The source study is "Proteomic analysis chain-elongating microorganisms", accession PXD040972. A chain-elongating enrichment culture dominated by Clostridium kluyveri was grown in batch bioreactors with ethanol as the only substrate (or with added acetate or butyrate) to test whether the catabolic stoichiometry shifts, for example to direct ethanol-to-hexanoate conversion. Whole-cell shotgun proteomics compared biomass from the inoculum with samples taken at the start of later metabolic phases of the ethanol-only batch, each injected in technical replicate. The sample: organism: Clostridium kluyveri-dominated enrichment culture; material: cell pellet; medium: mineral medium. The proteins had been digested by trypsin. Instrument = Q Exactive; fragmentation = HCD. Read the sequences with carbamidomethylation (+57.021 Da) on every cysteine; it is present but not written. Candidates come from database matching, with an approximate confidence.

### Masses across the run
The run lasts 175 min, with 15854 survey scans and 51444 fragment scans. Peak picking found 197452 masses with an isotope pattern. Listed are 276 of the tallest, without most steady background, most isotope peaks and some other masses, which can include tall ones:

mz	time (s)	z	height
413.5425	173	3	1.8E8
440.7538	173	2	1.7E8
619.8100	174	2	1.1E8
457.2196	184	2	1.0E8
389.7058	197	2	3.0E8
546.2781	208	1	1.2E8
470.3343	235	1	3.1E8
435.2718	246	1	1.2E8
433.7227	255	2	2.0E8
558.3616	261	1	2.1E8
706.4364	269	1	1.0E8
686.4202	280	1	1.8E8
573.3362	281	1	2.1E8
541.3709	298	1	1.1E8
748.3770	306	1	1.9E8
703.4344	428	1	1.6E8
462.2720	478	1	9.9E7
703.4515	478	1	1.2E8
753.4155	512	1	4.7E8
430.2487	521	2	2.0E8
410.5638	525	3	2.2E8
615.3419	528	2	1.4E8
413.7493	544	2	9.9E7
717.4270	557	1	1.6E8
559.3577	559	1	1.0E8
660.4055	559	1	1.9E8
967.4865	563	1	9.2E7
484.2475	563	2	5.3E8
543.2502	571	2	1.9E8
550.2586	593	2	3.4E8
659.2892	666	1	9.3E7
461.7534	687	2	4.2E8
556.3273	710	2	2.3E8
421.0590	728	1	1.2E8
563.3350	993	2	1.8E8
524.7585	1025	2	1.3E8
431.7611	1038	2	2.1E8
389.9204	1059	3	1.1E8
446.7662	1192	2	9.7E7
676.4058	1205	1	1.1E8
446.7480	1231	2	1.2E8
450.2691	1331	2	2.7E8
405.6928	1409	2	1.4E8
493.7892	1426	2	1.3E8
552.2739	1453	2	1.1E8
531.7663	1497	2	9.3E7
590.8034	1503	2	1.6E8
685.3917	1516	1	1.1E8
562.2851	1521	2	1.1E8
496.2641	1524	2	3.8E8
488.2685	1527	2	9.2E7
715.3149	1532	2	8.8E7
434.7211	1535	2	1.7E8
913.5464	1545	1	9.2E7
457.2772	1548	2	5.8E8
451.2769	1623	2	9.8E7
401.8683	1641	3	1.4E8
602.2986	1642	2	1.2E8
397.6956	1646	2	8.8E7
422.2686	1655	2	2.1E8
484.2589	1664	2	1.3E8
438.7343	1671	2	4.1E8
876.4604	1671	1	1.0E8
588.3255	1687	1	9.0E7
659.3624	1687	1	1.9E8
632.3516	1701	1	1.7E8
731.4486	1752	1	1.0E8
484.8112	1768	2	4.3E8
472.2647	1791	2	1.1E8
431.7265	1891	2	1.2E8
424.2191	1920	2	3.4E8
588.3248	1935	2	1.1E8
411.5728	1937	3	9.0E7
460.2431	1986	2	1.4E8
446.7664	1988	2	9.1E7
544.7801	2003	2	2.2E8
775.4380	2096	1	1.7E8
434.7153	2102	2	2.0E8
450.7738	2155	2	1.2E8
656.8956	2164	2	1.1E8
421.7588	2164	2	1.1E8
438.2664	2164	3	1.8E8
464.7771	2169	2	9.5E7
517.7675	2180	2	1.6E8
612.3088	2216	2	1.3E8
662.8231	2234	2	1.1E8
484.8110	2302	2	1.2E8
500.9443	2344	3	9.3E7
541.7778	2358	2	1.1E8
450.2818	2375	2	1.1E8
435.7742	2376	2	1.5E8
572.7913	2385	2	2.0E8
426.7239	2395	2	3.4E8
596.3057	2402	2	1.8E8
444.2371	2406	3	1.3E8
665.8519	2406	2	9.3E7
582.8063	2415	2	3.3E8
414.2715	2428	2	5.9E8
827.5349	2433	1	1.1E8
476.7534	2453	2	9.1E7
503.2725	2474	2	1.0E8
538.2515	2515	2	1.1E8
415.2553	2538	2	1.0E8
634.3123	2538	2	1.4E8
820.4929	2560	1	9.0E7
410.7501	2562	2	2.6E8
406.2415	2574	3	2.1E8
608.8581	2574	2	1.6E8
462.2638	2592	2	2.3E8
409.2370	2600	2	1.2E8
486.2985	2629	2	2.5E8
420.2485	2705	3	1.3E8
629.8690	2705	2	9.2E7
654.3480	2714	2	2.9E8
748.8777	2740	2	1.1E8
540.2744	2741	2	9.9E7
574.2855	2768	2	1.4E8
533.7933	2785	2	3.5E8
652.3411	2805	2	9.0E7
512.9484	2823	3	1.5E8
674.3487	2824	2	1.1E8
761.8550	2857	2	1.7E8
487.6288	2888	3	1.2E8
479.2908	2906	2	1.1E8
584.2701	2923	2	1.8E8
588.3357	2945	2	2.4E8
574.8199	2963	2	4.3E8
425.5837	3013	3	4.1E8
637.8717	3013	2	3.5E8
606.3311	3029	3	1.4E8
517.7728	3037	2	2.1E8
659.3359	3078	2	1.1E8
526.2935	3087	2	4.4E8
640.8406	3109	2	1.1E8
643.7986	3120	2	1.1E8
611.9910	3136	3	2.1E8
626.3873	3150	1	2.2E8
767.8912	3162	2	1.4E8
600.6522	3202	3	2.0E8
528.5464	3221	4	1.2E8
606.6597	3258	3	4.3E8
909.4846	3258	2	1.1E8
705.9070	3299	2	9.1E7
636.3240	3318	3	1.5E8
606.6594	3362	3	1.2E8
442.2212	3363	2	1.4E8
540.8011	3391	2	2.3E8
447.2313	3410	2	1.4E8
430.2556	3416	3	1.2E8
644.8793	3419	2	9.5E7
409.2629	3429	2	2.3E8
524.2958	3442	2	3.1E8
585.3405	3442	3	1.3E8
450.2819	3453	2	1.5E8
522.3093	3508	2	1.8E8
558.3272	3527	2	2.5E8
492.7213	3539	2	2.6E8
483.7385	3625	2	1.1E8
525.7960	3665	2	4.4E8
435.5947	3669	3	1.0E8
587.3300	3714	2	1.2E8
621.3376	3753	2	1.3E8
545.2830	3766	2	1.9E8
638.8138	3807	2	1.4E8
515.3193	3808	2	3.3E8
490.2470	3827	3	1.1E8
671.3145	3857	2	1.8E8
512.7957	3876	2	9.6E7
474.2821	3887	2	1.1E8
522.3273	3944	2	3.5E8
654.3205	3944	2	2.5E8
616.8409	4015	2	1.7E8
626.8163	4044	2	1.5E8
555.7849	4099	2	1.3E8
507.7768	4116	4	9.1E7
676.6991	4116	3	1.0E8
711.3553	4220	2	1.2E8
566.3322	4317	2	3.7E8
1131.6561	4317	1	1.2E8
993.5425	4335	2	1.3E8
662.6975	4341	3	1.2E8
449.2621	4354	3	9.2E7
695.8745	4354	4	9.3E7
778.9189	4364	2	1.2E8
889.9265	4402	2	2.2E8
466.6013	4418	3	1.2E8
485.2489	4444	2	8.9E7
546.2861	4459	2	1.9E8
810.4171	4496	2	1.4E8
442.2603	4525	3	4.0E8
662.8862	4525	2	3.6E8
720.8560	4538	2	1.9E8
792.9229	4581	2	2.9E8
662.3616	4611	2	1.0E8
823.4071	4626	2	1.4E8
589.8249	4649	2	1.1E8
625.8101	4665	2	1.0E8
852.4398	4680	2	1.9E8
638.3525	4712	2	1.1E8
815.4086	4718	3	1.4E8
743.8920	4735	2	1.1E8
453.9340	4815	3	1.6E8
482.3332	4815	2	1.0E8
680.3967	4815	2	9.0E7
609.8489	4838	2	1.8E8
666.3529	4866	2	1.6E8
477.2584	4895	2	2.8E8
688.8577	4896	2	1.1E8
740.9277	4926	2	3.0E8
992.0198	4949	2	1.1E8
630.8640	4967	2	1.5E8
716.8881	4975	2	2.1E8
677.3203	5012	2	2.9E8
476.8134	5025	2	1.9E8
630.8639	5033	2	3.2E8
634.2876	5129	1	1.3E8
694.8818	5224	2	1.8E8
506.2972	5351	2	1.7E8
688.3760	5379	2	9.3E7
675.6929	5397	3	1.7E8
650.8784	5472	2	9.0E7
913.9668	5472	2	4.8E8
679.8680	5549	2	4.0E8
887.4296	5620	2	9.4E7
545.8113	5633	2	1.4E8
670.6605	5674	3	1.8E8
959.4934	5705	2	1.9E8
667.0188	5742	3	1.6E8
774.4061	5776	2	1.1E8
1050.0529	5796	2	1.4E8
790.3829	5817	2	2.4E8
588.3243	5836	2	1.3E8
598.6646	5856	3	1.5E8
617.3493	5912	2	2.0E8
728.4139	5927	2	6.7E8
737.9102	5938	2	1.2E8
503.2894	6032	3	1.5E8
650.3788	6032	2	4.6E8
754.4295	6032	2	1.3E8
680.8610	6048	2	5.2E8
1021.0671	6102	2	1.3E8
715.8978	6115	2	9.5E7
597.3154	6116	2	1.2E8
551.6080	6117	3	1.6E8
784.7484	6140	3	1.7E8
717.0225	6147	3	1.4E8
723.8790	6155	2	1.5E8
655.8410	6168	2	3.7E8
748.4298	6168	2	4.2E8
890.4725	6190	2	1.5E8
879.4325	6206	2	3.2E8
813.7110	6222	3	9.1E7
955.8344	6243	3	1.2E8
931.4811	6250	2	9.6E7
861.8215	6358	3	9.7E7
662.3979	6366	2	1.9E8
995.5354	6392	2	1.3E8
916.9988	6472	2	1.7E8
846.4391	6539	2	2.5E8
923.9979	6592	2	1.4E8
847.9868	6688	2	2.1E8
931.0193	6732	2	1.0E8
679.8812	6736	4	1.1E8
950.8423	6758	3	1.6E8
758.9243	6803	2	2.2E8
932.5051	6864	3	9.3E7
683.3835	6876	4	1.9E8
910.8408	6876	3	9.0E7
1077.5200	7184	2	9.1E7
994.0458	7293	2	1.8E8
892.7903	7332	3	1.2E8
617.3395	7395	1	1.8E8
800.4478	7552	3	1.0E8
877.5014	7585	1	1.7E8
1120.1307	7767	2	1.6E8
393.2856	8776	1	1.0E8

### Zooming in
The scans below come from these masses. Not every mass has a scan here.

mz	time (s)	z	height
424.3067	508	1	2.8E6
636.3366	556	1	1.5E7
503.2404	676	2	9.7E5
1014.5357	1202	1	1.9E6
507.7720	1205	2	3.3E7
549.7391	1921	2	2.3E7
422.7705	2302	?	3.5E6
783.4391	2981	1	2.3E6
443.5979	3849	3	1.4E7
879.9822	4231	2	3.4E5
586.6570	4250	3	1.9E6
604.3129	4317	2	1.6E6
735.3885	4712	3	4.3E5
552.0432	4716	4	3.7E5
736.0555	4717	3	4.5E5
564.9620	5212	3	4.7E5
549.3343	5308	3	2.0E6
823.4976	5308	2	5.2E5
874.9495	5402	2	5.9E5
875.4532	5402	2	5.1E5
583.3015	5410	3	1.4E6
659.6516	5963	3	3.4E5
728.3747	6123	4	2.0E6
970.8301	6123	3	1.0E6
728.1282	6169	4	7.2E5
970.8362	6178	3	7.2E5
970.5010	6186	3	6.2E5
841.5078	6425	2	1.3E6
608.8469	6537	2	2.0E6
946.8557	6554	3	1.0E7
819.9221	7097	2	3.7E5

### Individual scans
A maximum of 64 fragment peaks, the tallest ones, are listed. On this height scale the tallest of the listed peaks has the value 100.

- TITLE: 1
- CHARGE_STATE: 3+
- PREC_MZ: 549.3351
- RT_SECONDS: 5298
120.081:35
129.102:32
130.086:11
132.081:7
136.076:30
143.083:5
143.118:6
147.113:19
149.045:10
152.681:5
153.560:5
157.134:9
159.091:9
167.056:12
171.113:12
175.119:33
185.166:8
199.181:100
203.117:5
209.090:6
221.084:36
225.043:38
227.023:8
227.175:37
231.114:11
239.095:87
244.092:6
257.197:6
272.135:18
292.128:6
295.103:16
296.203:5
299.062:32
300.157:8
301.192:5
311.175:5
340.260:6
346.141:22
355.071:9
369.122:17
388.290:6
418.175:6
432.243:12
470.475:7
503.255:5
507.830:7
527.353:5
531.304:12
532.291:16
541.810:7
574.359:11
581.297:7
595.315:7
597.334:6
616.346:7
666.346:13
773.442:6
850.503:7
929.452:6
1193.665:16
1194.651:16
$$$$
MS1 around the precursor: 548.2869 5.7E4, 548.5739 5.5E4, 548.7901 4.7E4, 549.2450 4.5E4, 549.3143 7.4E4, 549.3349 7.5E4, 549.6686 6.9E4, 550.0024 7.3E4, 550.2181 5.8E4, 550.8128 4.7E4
Peptide: IILIGGTQYLGEIKK
Estimated confidence: 90%
Annotated peaks: a2 (199.181); b2 (227.175); y1-H2O (129.102); Imm-Y (136.076); y1 (147.113); y11 (1193.665); y9-H2O++ (531.304); y5 (574.359); y1-NH3 (130.086); internal LGE (300.157); y7 (850.503); y2-H2O (257.197); b3 (340.260); y3 (388.290); y11++ (597.334)

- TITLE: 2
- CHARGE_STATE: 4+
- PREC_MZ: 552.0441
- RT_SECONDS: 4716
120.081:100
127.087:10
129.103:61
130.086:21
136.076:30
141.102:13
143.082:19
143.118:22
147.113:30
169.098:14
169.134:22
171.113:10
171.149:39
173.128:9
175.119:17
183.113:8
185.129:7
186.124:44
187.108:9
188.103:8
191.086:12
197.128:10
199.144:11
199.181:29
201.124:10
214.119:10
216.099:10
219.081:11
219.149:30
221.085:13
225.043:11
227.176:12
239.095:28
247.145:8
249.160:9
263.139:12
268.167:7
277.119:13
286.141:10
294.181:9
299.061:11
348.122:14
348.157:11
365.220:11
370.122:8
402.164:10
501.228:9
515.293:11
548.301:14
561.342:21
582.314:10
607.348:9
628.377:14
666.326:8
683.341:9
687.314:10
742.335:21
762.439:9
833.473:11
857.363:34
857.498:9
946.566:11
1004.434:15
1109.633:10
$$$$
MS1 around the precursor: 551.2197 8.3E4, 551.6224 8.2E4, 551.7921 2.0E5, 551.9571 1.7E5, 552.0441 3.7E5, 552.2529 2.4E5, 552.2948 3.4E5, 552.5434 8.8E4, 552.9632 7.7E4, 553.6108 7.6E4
Peptide: NTDAVLIIGSNAAEHHPVAFK with an M+1 precursor
Estimated confidence: 85%
Runners-up: NTDAVLIIGSN[+0.9840]AAEHHPVAFK (confidence 5%)
A deamidated peptide is hard to tell from a heavier isotope of the unmodified one.
Annotated peaks under the best match: Imm-F (120.081); y1-H2O (129.103); y1 (147.113); y1-NH3 (130.086); y5 (561.342); y3 (365.220); b2 (216.099); b4 (402.164); internal DAV (286.141); y2 (294.181); b5 (501.228); y3++ (183.113); a2 (188.103); internal PVA (268.167)

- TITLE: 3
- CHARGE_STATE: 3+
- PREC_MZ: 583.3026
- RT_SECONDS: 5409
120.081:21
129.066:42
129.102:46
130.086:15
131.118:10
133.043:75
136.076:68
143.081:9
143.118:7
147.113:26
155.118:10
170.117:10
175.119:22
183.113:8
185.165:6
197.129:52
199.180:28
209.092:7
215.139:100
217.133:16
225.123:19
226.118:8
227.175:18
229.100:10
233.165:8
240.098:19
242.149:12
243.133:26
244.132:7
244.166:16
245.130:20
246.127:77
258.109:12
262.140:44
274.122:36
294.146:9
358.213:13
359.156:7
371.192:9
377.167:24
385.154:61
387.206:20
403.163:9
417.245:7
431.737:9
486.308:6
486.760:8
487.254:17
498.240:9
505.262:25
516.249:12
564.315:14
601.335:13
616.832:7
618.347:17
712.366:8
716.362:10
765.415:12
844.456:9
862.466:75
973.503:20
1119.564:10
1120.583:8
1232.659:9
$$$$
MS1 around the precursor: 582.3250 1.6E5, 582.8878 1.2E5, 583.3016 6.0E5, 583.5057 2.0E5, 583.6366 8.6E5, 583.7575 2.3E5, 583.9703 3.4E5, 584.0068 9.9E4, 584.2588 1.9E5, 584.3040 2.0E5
Peptide: EICLLEQPFIKDDK
Estimated confidence: 99%
Annotated peaks: a2 (215.139); internal IC-CO (246.127); Imm-C(cam) (133.043); y7 (862.466); b3-H2O (385.154); y1-H2O (129.102); y2 (262.140); internal IC (274.122); internal LL-CO (199.180); b2 (243.133); y1 (147.113); y4 (505.262); y3 (377.167); Imm-F (120.081); internal PF (245.130); internal ICL (387.206); y8-NH3 (973.503); b2-H2O (225.123); internal EQ-H2O (240.098); internal LL (227.175); y4-H2O (487.254); y5 (618.347); internal PF-CO (217.133); y1-NH3 (130.086); internal PFIKD (601.335); internal PFI (358.213); b4 (516.249); internal EQ (258.109); y6 (765.415); y9 (1119.564); internal PFIKDD (716.362); y10 (1232.659); internal LEQ (371.192); y7-H2O (844.456); y7++ (431.737); b3 (403.163); b4-H2O (498.240); internal QP (226.118); y8-H2O++ (486.760); y3-H2O (359.156); y2-H2O (244.132); y10++ (616.832); internal PFIK (486.308)

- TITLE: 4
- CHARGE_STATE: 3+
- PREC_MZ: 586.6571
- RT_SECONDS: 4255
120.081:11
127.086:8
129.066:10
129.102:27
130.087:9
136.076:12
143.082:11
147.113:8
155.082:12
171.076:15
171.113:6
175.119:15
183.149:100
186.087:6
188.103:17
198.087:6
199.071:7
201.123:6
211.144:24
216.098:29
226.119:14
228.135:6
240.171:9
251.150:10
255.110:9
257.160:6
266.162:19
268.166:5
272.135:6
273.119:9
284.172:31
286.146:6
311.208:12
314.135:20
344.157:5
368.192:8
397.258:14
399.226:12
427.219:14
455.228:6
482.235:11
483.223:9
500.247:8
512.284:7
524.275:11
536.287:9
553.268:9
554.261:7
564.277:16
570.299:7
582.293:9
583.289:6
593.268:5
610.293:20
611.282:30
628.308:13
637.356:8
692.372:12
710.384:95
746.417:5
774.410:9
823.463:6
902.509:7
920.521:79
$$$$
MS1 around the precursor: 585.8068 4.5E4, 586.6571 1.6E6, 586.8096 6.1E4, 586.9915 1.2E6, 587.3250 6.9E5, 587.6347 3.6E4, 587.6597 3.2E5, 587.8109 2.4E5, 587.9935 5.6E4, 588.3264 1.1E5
Peptide: NTGAGVAGPIPLPTDIHK
Estimated confidence: 99%
Annotated peaks: internal PI-CO (183.149); y6 (710.384); y8 (920.521); y2 (284.172); b8-NH3 (611.282); b2 (216.098); y1-H2O (129.102); internal PI (211.144); internal PTD (314.135); b8-H2O (610.293); y2-H2O (266.162); a2 (188.103); internal PTDIH (564.277); y3 (397.258); internal LPTD (427.219); internal AGP (226.119); b8 (628.308); internal GP (155.082); y6-H2O (692.372); b6-H2O (482.235); internal PLPTD (524.275); internal IH (251.150); internal GA (129.066); b3 (273.119); b6-NH3 (483.223); y1-NH3 (130.087); b7-H2O (553.268); b3-H2O (255.110); y1 (147.113); internal GP-CO (127.086); internal PLPTDI (637.356); b6 (500.247); b2-NH3 (199.071); b7-NH3 (554.261); y8-H2O (902.509); y4 (512.284); internal GAG (186.087); internal AGV (228.135); internal VA (171.113); b2-H2O (198.087); y7 (823.463); b4 (344.157); internal GPI (268.166)

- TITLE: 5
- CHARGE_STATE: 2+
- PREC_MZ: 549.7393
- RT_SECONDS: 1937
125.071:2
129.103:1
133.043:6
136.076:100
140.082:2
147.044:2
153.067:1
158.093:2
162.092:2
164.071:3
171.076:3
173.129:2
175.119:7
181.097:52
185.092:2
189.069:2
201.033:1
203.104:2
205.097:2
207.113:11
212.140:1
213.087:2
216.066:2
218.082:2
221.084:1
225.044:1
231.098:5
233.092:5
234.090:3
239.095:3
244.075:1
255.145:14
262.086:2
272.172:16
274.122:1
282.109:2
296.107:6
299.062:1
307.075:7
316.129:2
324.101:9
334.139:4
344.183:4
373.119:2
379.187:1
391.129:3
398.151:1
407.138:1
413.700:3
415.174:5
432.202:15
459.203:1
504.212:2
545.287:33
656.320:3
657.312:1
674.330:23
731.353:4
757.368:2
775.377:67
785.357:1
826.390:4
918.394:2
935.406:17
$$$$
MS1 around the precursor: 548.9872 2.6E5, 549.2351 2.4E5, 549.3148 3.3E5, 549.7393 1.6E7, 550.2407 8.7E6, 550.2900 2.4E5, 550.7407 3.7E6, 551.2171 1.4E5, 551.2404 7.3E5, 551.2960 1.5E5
Peptide: YCTELCPR
Estimated confidence: 99%
Annotated peaks: Imm-Y (136.076); y6 (775.377); y4 (545.287); y5 (674.330); y7 (935.406); y2 (272.172); y3 (432.202); y2-NH3 (255.145); b2 (324.101); y1 (175.119); Imm-C(cam) (133.043); a2 (296.107); internal TE (231.098); y3-NH3 (415.174); internal TEL (344.183); internal CT-CO (234.090); internal CTE (391.129); y5-H2O (656.320); internal TE-H2O (213.087); y1-NH3 (158.093); y6-H2O (757.368); internal CT (262.086); internal CTE-H2O (373.119); internal CTEL (504.212); internal TE-CO (203.104); b3-H2O (407.138); internal CT-H2O (244.075); y6-H2O++ (379.187); internal LC (274.122); y7-H2O++ (459.203)

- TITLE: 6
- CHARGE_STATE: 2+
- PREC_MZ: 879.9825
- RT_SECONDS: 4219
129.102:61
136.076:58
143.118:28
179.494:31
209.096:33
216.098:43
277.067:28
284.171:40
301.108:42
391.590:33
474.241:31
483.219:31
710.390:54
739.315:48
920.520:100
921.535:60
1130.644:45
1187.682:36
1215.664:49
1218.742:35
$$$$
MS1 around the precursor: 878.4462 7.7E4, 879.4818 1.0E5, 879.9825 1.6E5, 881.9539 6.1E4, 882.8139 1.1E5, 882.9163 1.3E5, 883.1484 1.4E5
Peptide: NTGAGVAGPIPLPTDIHK with an M+1 precursor
Estimated confidence: 90%
Annotated peaks: y8 (920.520); y1-H2O (129.102); y6 (710.390); y10 (1130.644); b2 (216.098); y2 (284.171); y11 (1187.682); b6-NH3 (483.219)

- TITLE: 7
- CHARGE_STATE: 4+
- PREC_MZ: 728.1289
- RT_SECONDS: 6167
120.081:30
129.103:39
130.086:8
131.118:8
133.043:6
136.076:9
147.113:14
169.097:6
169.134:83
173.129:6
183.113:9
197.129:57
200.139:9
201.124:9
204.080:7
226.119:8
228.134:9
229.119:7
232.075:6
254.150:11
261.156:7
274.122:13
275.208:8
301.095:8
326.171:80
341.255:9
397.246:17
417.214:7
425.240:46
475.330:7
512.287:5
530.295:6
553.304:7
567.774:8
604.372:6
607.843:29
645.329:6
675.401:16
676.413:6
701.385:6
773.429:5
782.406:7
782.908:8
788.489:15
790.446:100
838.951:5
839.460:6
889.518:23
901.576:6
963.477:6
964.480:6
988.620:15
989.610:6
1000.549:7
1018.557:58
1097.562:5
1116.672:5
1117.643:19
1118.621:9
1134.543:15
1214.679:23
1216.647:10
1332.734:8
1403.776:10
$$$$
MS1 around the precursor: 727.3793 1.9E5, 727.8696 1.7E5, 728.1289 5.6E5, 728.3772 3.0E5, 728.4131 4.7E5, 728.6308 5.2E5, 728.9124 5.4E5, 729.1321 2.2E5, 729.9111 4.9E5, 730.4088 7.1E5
Peptide: KVIGSDTFDNGVICASEQSIIAETVKK
Estimated confidence: 99%
Annotated peaks: y1-H2O (129.103); Imm-F (120.081); y6 (675.401); y9 (988.620); b11 (1134.543); y7 (788.489); y1 (147.113); y13 (1403.776); b3 (341.255); y14++ M+1 (782.908); y2 (275.208); b11++ (567.774); y12 (1332.734); y1-NH3 (130.086); y14++ (782.406); y4 (475.330); b9 M+1 (964.480); b9 (963.477); b7 (701.385); y5 (604.372); y8 (901.576); y15++ M+1 (839.460); Imm-C(cam) (133.043); y10 (1116.672); y15++ (838.951)
Apparently also in the isolation window: AGIPVEVPAFTLNK [z=2] - y2 (261.156); y7 (790.446); y8 (889.518); y9 (1018.557); y11 (1214.679)

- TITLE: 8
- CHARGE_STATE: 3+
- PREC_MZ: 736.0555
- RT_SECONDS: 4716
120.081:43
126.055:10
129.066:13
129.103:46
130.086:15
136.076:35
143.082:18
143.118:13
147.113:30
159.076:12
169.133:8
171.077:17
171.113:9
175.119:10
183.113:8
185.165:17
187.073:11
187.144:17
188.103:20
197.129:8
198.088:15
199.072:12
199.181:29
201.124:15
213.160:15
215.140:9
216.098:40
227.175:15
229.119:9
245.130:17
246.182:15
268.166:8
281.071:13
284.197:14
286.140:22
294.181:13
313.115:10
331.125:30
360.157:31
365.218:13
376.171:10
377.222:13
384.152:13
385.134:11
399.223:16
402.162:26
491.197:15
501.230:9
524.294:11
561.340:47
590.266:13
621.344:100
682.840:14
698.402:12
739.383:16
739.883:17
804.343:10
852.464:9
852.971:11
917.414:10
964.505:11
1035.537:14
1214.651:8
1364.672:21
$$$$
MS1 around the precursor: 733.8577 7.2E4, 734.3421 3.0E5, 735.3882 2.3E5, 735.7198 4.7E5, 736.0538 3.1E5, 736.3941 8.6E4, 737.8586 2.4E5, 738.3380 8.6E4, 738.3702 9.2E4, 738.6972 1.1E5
Peptide: NTDAVLIIGSNAAEHHPVAFK with an M+2 precursor
Estimated confidence: 99%
Annotated peaks: y5 (561.340); y1-H2O (129.103); Imm-F (120.081); b2 (216.098); b3 (331.125); y1 (147.113); b4 (402.162); internal DAV (286.140); y13 (1364.672); a2 (188.103); y14++ M+1 (739.883); internal DAVL (399.223); y14++ (739.383); y1-NH3 (130.086); b2-H2O (198.088); y9 (1035.537); y13++ (682.840); internal AVL (284.197); b4-H2O (384.152); y2 (294.181); y3 (365.218); b2-NH3 (199.072); y6 (698.402); b4-NH3 (385.134); y16++ M+1 (852.971); y8 (964.505); b3-H2O (313.115); y16++ (852.464); b5 (501.230); internal PVA (268.166); y3++ (183.113)

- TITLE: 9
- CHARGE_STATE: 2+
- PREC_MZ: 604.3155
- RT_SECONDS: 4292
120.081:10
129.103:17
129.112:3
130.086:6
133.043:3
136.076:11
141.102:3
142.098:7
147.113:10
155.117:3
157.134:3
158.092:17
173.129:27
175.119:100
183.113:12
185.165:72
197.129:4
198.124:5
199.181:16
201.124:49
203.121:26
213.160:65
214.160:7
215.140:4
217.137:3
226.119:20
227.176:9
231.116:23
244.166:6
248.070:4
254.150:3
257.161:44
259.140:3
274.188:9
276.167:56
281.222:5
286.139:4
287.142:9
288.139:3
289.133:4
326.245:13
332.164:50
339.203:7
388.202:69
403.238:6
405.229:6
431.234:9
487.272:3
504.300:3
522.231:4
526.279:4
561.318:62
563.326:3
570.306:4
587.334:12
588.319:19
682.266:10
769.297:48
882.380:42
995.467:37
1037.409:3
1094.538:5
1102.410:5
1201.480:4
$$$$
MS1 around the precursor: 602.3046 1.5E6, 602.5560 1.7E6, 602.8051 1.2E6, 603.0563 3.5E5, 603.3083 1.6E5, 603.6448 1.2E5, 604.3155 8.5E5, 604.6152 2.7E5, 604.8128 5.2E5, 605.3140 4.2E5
Peptide: LVILSCMDTR
Estimated confidence: 99%
Annotated peaks: y1 (175.119); a2 (185.165); b2 (213.160); y2 (276.167); internal LS (201.124); y6 (769.297); y7 (882.380); y8 (995.467); internal LS-CO (173.129); y1-NH3 (158.092); internal IL-CO (199.181); b3 (326.245); internal LS-H2O (183.113); y5 (682.266); internal IL (227.176); y9 (1094.538); y4 (522.231); internal SC (248.070); y2-NH3 (259.140); Imm-C(cam) (133.043); Imm-R (129.112)

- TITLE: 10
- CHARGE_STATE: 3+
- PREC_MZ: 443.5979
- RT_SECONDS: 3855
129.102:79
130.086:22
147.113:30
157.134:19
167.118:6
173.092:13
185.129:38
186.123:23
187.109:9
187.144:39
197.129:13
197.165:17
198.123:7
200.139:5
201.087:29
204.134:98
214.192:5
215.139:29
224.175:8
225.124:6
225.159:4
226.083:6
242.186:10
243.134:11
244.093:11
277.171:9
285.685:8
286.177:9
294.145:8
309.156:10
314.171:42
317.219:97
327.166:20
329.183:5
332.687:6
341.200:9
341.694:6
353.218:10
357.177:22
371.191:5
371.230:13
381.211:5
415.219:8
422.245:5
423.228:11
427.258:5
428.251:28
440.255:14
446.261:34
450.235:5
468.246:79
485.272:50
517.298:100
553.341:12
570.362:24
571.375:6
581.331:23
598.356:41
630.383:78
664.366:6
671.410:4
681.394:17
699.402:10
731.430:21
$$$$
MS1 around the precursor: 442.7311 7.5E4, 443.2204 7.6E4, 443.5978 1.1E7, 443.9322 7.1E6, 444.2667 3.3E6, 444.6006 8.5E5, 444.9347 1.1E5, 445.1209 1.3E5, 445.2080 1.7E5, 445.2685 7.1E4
Peptide: QISKIEKQLNK
Estimated confidence: 35%
Runners-up: other (confidence 65%)
Annotated peaks: y1-H2O (129.102); y4-NH3 (485.272); y1 (147.113); y7-NH3++ (428.251); b5 (570.362); y1-NH3 (130.086); b6-H2O (681.394); b4-NH3 (440.255); internal KIE (371.230); b5-NH3 (553.341); b6 (699.402); internal KIE-H2O (353.218); b5-NH3++ (277.171); b6-H2O++ (341.200); b5++ (285.685); b2-NH3 (225.124); b6-NH3++ (341.694); b3 (329.183); a6 (671.410)

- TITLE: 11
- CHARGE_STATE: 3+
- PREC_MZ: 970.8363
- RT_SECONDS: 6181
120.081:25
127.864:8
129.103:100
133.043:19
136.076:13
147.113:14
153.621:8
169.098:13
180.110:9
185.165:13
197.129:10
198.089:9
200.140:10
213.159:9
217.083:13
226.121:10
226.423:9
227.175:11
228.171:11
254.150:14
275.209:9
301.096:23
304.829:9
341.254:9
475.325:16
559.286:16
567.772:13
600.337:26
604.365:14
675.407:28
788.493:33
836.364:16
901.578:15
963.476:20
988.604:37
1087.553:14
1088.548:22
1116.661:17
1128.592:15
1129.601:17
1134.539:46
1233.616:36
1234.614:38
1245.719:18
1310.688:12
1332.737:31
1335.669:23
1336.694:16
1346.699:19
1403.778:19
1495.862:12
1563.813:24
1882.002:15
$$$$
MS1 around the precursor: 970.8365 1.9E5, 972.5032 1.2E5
Peptide: KVIGSDTFDNGVICASEQSIIAETVKK with an M+1 precursor
Estimated confidence: 99%
Annotated peaks: y1-H2O (129.103); b11 (1134.539); b12 M+1 (1234.614); y9 (988.604); b12 (1233.616); y7 (788.493); y12 (1332.737); y6 (675.407); b6 (600.337); Imm-F (120.081); y14 (1563.813); b9 (963.476); y13 (1403.778); Imm-C(cam) (133.043); b13 (1346.699); y11 (1245.719); y10 (1116.661); y4 (475.325); y8 (901.578); y1 (147.113); y5 (604.365); internal VI-CO (185.165); internal DT (217.083); b11++ (567.772); internal II (227.175); b2 (228.171); y2 (275.209); b3 (341.254); internal VI (213.159)

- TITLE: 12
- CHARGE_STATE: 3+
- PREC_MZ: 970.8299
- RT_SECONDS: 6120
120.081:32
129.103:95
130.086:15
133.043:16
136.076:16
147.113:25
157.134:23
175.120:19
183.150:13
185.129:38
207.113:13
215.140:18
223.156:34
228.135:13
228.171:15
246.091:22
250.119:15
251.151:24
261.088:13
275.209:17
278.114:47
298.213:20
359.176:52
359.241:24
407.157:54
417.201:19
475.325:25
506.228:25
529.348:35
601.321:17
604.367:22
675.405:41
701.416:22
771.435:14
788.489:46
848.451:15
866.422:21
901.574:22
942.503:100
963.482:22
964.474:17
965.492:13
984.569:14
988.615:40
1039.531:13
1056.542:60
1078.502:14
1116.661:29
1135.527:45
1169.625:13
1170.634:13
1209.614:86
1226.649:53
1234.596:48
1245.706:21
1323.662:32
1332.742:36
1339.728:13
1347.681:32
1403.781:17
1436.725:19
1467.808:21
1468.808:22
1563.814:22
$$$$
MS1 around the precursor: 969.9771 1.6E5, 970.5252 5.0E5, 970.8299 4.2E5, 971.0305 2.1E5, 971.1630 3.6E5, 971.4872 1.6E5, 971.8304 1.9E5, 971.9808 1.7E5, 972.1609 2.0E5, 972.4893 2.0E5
Relative to scan 7, the neutral mass is about 0.98 Da heavier. Recurring here: that scan's y5, y6, y7, y8, y9, y10, y12 and y13. Moved by the same mass: scan 7's b11 to 1135.527.
Peptide: KVIGSDTFDN[+0.9840]GVICASEQSIIAETVKK
Estimated confidence: 95%
Annotated peaks: y1-H2O (129.103); b12 (1234.596); y7 (788.489); b11 (1135.527); y6 (675.405); y9 (988.615); y12 (1332.742); Imm-F (120.081); b13 (1347.681); y10 (1116.661); y4 (475.325); y1 (147.113); y14 (1563.814); y5 (604.367); y8 (901.574); b9 (963.482); y11 (1245.706); internal IIA (298.213); y13 (1403.781); y2 (275.209); Imm-C(cam) (133.043); b8 (848.451); y1-NH3 (130.086); b2 (228.171); b10 (1078.502)

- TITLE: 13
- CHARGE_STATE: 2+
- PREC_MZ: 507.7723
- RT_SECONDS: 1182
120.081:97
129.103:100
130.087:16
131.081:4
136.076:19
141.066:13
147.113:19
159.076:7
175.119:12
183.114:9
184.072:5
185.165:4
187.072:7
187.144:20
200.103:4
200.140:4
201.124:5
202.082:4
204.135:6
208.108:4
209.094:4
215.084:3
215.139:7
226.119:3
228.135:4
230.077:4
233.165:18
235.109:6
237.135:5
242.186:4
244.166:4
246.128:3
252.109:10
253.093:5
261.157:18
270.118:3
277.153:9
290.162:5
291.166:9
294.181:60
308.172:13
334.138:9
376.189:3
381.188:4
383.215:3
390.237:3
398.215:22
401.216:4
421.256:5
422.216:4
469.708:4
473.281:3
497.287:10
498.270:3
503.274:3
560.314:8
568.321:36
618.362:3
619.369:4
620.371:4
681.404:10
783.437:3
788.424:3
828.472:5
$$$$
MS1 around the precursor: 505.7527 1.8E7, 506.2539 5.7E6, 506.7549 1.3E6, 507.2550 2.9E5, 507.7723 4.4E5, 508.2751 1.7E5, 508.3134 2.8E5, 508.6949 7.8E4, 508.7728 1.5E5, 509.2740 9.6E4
Peptide: ADFIAVHNK
Estimated confidence: 99%
Annotated peaks: y1-H2O (129.103); Imm-F (120.081); y5 (568.321); y3 (398.215); y1 (147.113); y2 (261.157); y1-NH3 (130.087); internal AVH (308.172); y4 (497.287); y6 (681.404); b3 (334.138); a2 (159.076); b2 (187.072); y7 (828.472); internal IAVH (421.256); internal AVHN (422.216); y3-NH3 (381.188); internal DFI (376.189)

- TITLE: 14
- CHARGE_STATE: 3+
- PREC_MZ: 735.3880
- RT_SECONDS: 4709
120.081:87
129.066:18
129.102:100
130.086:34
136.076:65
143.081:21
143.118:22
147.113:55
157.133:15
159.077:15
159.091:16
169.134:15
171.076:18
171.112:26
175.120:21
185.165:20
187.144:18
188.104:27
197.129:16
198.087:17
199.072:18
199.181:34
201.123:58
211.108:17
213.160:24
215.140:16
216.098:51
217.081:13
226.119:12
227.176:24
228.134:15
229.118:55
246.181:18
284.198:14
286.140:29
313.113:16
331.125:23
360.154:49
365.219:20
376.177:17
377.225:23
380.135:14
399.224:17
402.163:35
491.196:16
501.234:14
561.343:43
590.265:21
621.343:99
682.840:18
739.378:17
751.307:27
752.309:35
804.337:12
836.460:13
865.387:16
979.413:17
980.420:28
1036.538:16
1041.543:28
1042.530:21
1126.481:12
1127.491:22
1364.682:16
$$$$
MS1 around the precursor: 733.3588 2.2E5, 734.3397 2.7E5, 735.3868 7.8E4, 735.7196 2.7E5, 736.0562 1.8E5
Peptide: NTDAVLIIGSNAAEHHPVAFK
Estimated confidence: 90%
Annotated peaks: y1-H2O (129.102); Imm-F (120.081); y1 (147.113); b2 (216.098); y5 (561.343); b4 (402.163); y1-NH3 (130.086); internal DAV (286.140); a2 (188.104); b3 (331.125); y3 (365.219); b2-NH3 (199.072); y13++ (682.840); b2-H2O (198.087); internal DAVL (399.224); y14++ (739.378); b3-H2O (313.113); y13 (1364.682); internal AVL (284.198); b5 (501.234)

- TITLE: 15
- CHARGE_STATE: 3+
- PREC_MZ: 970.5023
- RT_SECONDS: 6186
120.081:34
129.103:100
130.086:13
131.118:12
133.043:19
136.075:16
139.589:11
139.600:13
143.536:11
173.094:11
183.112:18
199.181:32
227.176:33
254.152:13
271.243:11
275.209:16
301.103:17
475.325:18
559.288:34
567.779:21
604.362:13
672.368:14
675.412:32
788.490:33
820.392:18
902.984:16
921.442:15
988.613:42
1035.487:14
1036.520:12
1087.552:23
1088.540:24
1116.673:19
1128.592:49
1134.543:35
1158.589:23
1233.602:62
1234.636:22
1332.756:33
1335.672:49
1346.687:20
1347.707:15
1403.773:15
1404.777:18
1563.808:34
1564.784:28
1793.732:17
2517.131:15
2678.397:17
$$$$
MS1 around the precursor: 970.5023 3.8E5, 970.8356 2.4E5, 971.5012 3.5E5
Same neutral mass as scan 7, in a different charge state and at about the same time. Shared peaks include that scan's y4, y5, y6, y7, y9, y10, y12 and y13.
Peptide: KVIGSDTFDNGVICASEQSIIAETVKK
Estimated confidence: 90%
Annotated peaks: y1-H2O (129.103); b12 (1233.602); y9 (988.613); b11 (1134.543); Imm-F (120.081); y14 (1563.808); y7 (788.490); y12 (1332.756); y6 (675.412); b11++ (567.779); b13 (1346.687); Imm-C(cam) (133.043); y10 (1116.673); y4 (475.325); y13 M+1 (1404.777); y2 (275.209); y13 (1403.773); y1-NH3 (130.086); y5 (604.362)

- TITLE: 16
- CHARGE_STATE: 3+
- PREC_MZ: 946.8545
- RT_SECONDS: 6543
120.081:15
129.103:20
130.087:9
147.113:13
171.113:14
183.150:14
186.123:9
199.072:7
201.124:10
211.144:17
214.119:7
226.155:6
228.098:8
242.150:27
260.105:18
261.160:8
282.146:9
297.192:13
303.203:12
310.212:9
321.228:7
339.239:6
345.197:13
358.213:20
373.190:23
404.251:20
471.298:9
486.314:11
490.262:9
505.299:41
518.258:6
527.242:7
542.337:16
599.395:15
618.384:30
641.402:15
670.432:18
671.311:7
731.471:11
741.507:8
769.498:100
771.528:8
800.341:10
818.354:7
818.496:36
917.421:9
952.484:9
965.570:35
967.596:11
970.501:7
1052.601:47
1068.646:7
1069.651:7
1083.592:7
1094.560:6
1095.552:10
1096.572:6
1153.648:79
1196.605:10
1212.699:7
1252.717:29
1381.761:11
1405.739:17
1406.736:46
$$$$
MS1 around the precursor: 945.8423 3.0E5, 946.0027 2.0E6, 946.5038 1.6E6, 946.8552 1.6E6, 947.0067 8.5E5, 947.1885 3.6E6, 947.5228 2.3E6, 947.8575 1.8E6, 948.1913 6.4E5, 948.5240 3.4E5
Peptide: KPLFIAVPTTSGTGSEVTSFSIITTGVK
Estimated confidence: 99%
Annotated peaks: b7 (769.498); y11 (1153.648); y10 (1052.601); y5 (505.299); y8 (818.496); y9 (965.570); y6 (618.384); y12 (1252.717); y4 (404.251); internal PLF (358.213); y1-H2O (129.103); b6 (670.432); internal PL (211.144); internal PLFIA (542.337); Imm-F (120.081); b5 (599.395); internal PLFIAV (641.402); internal AV (171.113); internal PL-CO (183.150); y1 (147.113); y3 (303.203); y13 (1381.761); y7 (731.471); b9 (967.596); internal VT (201.124); internal PLFI (471.298); y1-NH3 (130.087); internal LF (261.160); a7 (741.507); b10 M+1 (1069.651); b10 (1068.646); b12 (1212.699); b3-H2O (321.228); b2 (226.155); b3 (339.239)

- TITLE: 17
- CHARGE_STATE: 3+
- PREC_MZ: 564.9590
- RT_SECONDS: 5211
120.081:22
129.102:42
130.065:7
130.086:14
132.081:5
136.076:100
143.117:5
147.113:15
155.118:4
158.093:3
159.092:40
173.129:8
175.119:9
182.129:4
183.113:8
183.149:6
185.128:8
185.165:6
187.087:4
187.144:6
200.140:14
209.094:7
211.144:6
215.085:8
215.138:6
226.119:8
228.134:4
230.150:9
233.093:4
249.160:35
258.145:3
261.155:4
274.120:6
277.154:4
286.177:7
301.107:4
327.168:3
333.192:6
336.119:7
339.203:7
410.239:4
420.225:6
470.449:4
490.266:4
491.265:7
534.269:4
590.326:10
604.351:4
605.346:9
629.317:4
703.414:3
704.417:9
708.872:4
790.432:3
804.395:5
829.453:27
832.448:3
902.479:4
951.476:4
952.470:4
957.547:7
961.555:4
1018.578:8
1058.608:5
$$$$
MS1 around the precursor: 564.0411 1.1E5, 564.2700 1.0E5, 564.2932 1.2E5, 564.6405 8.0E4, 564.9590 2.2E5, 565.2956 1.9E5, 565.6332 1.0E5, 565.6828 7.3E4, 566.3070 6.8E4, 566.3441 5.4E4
Peptide: IYGDWTKPQLASWK
Estimated confidence: 90%
Annotated peaks: Imm-Y (136.076); y1-H2O (129.102); Imm-W (159.092); a2 (249.160); y7 (829.453); y1 (147.113); y1-NH3 (130.086); internal TK (230.150); internal PQ (226.119); internal LA (185.128); y8 (957.547); internal YGD (336.119); y4 (491.265); internal PQL (339.203); y2 (333.192); y3 (420.225); internal SW (274.120); y9 (1058.608); b2 (277.154); y5 (604.351); internal PQLA (410.239); y12++ (708.872)

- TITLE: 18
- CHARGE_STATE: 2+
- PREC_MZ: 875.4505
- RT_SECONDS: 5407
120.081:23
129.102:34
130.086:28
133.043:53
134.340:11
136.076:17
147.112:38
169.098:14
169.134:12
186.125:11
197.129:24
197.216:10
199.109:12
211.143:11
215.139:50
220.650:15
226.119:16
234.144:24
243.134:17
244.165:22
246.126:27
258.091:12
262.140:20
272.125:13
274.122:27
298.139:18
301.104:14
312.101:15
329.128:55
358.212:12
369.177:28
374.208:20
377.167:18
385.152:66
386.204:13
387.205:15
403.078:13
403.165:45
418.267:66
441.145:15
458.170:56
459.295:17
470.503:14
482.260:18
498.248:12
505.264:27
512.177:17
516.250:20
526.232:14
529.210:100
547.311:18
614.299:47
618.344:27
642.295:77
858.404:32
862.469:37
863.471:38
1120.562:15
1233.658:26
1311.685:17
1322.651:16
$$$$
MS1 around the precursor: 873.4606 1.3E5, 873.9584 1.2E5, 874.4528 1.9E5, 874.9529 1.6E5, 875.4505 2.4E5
Peptide: EICLLEQ[+0.9840]PFIKDDK with an M+1 precursor
Estimated confidence: 65%
Runners-up: EICLLEQPFIKDDK with an M+2 precursor (confidence 25%)
A deamidated peptide is hard to tell from a heavier isotope of the unmodified one.
Annotated peaks under the best match: b3-H2O (385.152); Imm-C(cam) (133.043); a2 (215.139); b3 (403.165); y7 M+1 (863.471); y1 (147.112); y7 (862.469); y1-H2O (129.102); y1-NH3 (130.086); y5 (618.344); y4 (505.264); Imm-F (120.081); b4 (516.250); y2 (262.140); y3 (377.167); b2 (243.134); y9 (1120.562); internal ICL (387.205); internal PFI (358.212)

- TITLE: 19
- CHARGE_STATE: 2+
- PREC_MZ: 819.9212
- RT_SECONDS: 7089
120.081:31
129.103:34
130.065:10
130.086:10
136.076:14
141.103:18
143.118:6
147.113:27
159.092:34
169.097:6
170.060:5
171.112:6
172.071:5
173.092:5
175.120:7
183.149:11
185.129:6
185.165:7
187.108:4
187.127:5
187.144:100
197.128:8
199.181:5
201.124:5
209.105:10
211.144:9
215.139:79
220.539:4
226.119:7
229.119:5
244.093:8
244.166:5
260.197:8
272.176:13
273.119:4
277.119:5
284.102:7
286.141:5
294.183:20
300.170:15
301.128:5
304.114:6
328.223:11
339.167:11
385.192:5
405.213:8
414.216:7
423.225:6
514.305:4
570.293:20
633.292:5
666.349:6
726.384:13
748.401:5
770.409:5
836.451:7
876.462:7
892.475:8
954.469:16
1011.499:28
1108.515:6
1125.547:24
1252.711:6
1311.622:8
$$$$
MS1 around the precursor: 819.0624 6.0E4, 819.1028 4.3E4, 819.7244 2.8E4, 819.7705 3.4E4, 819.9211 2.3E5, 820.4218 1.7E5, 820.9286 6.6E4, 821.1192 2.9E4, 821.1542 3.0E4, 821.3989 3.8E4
Peptide: TIIWNGPMGVFEFK
Estimated confidence: 99%
Annotated peaks: a2 (187.144); b2 (215.139); Imm-W (159.092); y1-H2O (129.103); Imm-F (120.081); y9 (1011.499); y1 (147.113); y10 (1125.547); y2 (294.183); y4 (570.293); y8 (954.469); internal IW (300.170); internal IW-CO (272.176); y6 (726.384); b3 (328.223); y1-NH3 (130.086); b2-H2O (197.128); y11 (1311.622); y3-H2O (405.213); internal IWN (414.216); y10-NH3 (1108.515); y3 (423.225); internal FE (277.119); internal NG (172.071); internal WN (301.128); internal PMGV (385.192); b4 (514.305)

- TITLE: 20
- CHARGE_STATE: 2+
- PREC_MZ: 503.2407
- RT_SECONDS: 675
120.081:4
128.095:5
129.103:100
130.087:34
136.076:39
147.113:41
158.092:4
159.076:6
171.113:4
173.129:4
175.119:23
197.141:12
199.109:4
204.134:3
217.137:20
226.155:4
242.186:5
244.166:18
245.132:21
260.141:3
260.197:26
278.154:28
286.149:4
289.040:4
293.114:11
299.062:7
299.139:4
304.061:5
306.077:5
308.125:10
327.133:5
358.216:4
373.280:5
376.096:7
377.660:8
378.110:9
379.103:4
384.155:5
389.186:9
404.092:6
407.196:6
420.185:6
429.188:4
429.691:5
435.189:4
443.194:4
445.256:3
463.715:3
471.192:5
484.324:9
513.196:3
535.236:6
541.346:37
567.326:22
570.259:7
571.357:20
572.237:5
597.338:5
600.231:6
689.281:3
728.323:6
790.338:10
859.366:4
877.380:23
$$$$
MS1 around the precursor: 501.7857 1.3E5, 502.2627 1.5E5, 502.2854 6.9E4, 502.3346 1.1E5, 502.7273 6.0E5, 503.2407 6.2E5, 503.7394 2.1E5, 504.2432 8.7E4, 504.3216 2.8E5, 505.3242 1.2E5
Peptide: KSGYYEMK
Estimated confidence: 99%
Annotated peaks: y1-H2O (129.103); y1 (147.113); Imm-Y (136.076); y1-NH3 (130.087); y2 (278.154); y7 (877.380); internal SGY (308.125); y6 (790.338); y3-H2O (389.186); y4 (570.259); b6 (728.323); y3 (407.196); internal GYY (384.155); b2-NH3 (199.109); b7 (859.366); y2-H2O (260.141); internal GYYE (513.196)

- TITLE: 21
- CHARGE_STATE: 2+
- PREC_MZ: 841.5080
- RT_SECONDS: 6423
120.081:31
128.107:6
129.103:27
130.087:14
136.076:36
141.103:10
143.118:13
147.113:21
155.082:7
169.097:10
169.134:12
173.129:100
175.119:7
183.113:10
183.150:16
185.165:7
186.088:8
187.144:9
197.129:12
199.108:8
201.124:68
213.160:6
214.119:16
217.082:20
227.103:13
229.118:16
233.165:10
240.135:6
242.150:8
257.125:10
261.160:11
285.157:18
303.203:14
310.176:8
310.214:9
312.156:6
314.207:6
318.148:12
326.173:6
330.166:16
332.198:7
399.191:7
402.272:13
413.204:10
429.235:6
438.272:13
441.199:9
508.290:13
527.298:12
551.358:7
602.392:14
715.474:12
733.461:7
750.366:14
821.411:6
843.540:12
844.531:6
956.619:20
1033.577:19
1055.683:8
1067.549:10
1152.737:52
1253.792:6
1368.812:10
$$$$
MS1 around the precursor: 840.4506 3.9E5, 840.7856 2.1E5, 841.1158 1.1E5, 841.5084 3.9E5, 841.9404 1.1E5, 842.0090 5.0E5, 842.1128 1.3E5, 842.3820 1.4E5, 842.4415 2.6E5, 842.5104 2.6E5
Peptide: TVIDTPVLQLTVVGVK
Estimated confidence: 99%
Annotated peaks: a2 (173.129); b2 (201.124); y11 (1152.737); y1-H2O (129.103); y1 (147.113); y9 (956.619); internal DT (217.082); internal IDT (330.166); internal ID (229.118); y1-NH3 (130.087); y6 (602.392); y3 (303.203); internal PVLQ (438.272); y4 (402.272); internal PV (197.129); y8 (843.540); y7 (715.474); internal PV-CO (169.134); internal DTPV (413.204); y13 (1368.812); b2-H2O (183.113); internal PVL (310.214); internal LQ (242.150); internal TP (199.108); y10 (1055.683); internal VI-CO (185.165); internal PVLQL (551.358); y12 (1253.792); b3 (314.207); internal VI (213.160); internal IDT-H2O (312.156); b4 (429.235)
Apparently also in the isolation window: VNAAFIFVAPEVDYK [z=2] - b2 (214.119); b3 (285.157); y2 (310.176); y6 (750.366); y7 (821.411); y9 (1067.549)

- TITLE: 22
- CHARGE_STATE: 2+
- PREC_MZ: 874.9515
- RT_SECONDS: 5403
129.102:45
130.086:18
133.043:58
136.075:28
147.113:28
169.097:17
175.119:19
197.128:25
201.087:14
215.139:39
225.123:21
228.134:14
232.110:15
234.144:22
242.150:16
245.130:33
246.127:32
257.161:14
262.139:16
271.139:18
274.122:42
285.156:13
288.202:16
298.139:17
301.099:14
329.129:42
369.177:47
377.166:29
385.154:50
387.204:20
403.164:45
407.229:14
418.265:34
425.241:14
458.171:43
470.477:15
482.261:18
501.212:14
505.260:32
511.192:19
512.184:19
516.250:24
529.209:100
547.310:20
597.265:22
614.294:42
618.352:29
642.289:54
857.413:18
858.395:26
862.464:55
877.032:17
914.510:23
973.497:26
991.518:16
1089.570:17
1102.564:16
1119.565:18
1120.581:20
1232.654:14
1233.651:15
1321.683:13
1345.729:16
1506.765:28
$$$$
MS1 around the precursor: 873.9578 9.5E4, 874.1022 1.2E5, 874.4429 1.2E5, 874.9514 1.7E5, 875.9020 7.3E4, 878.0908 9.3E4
Peptide: EICLLEQPFIKDDK with an M+1 precursor
Estimated confidence: 99%
Annotated peaks: Imm-C(cam) (133.043); y7 (862.464); b3-H2O (385.154); y1-H2O (129.102); b3 (403.164); a2 (215.139); y4 (505.260); y3 (377.166); y5 (618.352); y1 (147.113); y8-NH3 (973.497); b4 (516.250); b2-H2O (225.123); internal ICL (387.204); y9 (1119.565); y1-NH3 (130.086); y11 (1345.729); y2 (262.139); y10 M+1 (1233.651); y10 (1232.654)

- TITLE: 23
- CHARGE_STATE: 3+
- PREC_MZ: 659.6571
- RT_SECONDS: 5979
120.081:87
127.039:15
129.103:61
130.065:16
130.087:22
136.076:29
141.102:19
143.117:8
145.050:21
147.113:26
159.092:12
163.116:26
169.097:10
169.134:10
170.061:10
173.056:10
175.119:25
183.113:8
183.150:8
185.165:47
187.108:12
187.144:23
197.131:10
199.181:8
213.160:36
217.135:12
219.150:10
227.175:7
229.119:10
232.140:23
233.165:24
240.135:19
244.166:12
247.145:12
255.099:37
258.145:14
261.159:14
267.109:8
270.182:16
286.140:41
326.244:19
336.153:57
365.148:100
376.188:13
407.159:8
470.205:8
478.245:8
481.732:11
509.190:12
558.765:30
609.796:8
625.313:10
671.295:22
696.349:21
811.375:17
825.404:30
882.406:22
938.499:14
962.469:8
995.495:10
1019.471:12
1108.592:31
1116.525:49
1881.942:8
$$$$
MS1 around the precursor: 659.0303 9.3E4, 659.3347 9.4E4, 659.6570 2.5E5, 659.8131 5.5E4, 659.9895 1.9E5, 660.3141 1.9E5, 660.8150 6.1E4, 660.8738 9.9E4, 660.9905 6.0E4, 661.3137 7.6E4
Peptide: GDIVFLDTPGHEAFTAMR
Estimated confidence: 99%
Annotated peaks: Imm-F (120.081); y10 (1116.525); b3 (286.140); y10++ (558.765); y1 (175.119); y6 (696.349); a3 (258.145); internal FLD (376.188); y9 (1019.471); y8++ (481.732); b2 (173.056); y5 (625.313); y4 (478.245)

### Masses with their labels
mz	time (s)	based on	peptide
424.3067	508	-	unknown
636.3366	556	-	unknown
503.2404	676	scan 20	KSGYYEMK
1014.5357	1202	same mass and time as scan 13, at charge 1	ADFIAVHNK
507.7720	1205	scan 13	ADFIAVHNK
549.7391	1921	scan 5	YCTELCPR
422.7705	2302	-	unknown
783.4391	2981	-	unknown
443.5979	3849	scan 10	QISKIEKQLNK (only a guess)
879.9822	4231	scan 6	NTGAGVAGPIPLPTDIHK with an M+1 precursor
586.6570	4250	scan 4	NTGAGVAGPIPLPTDIHK
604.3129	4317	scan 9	LVILSCMDTR
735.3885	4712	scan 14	NTDAVLIIGSNAAEHHPVAFK
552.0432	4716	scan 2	NTDAVLIIGSNAAEHHPVAFK with an M+1 precursor
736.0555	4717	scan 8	NTDAVLIIGSNAAEHHPVAFK with an M+2 precursor
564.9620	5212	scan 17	IYGDWTKPQLASWK
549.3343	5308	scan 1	IILIGGTQYLGEIKK
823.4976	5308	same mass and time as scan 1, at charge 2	IILIGGTQYLGEIKK
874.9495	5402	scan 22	EICLLEQPFIKDDK with an M+1 precursor
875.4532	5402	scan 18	EICLLEQ[+0.9840]PFIKDDK with an M+1 precursor (uncertain)
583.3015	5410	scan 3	EICLLEQPFIKDDK
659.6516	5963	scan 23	GDIVFLDTPGHEAFTAMR
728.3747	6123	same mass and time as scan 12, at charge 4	KVIGSDTFDN[+0.9840]GVICASEQSIIAETVKK
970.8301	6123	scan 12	KVIGSDTFDN[+0.9840]GVICASEQSIIAETVKK
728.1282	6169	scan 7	KVIGSDTFDNGVICASEQSIIAETVKK
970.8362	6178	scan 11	KVIGSDTFDNGVICASEQSIIAETVKK with an M+1 precursor
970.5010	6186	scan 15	KVIGSDTFDNGVICASEQSIIAETVKK
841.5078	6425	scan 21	TVIDTPVLQLTVVGVK
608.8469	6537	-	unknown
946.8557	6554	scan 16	KPLFIAVPTTSGTGSEVTSFSIITTGVK
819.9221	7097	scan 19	TIIWNGPMGVFEFK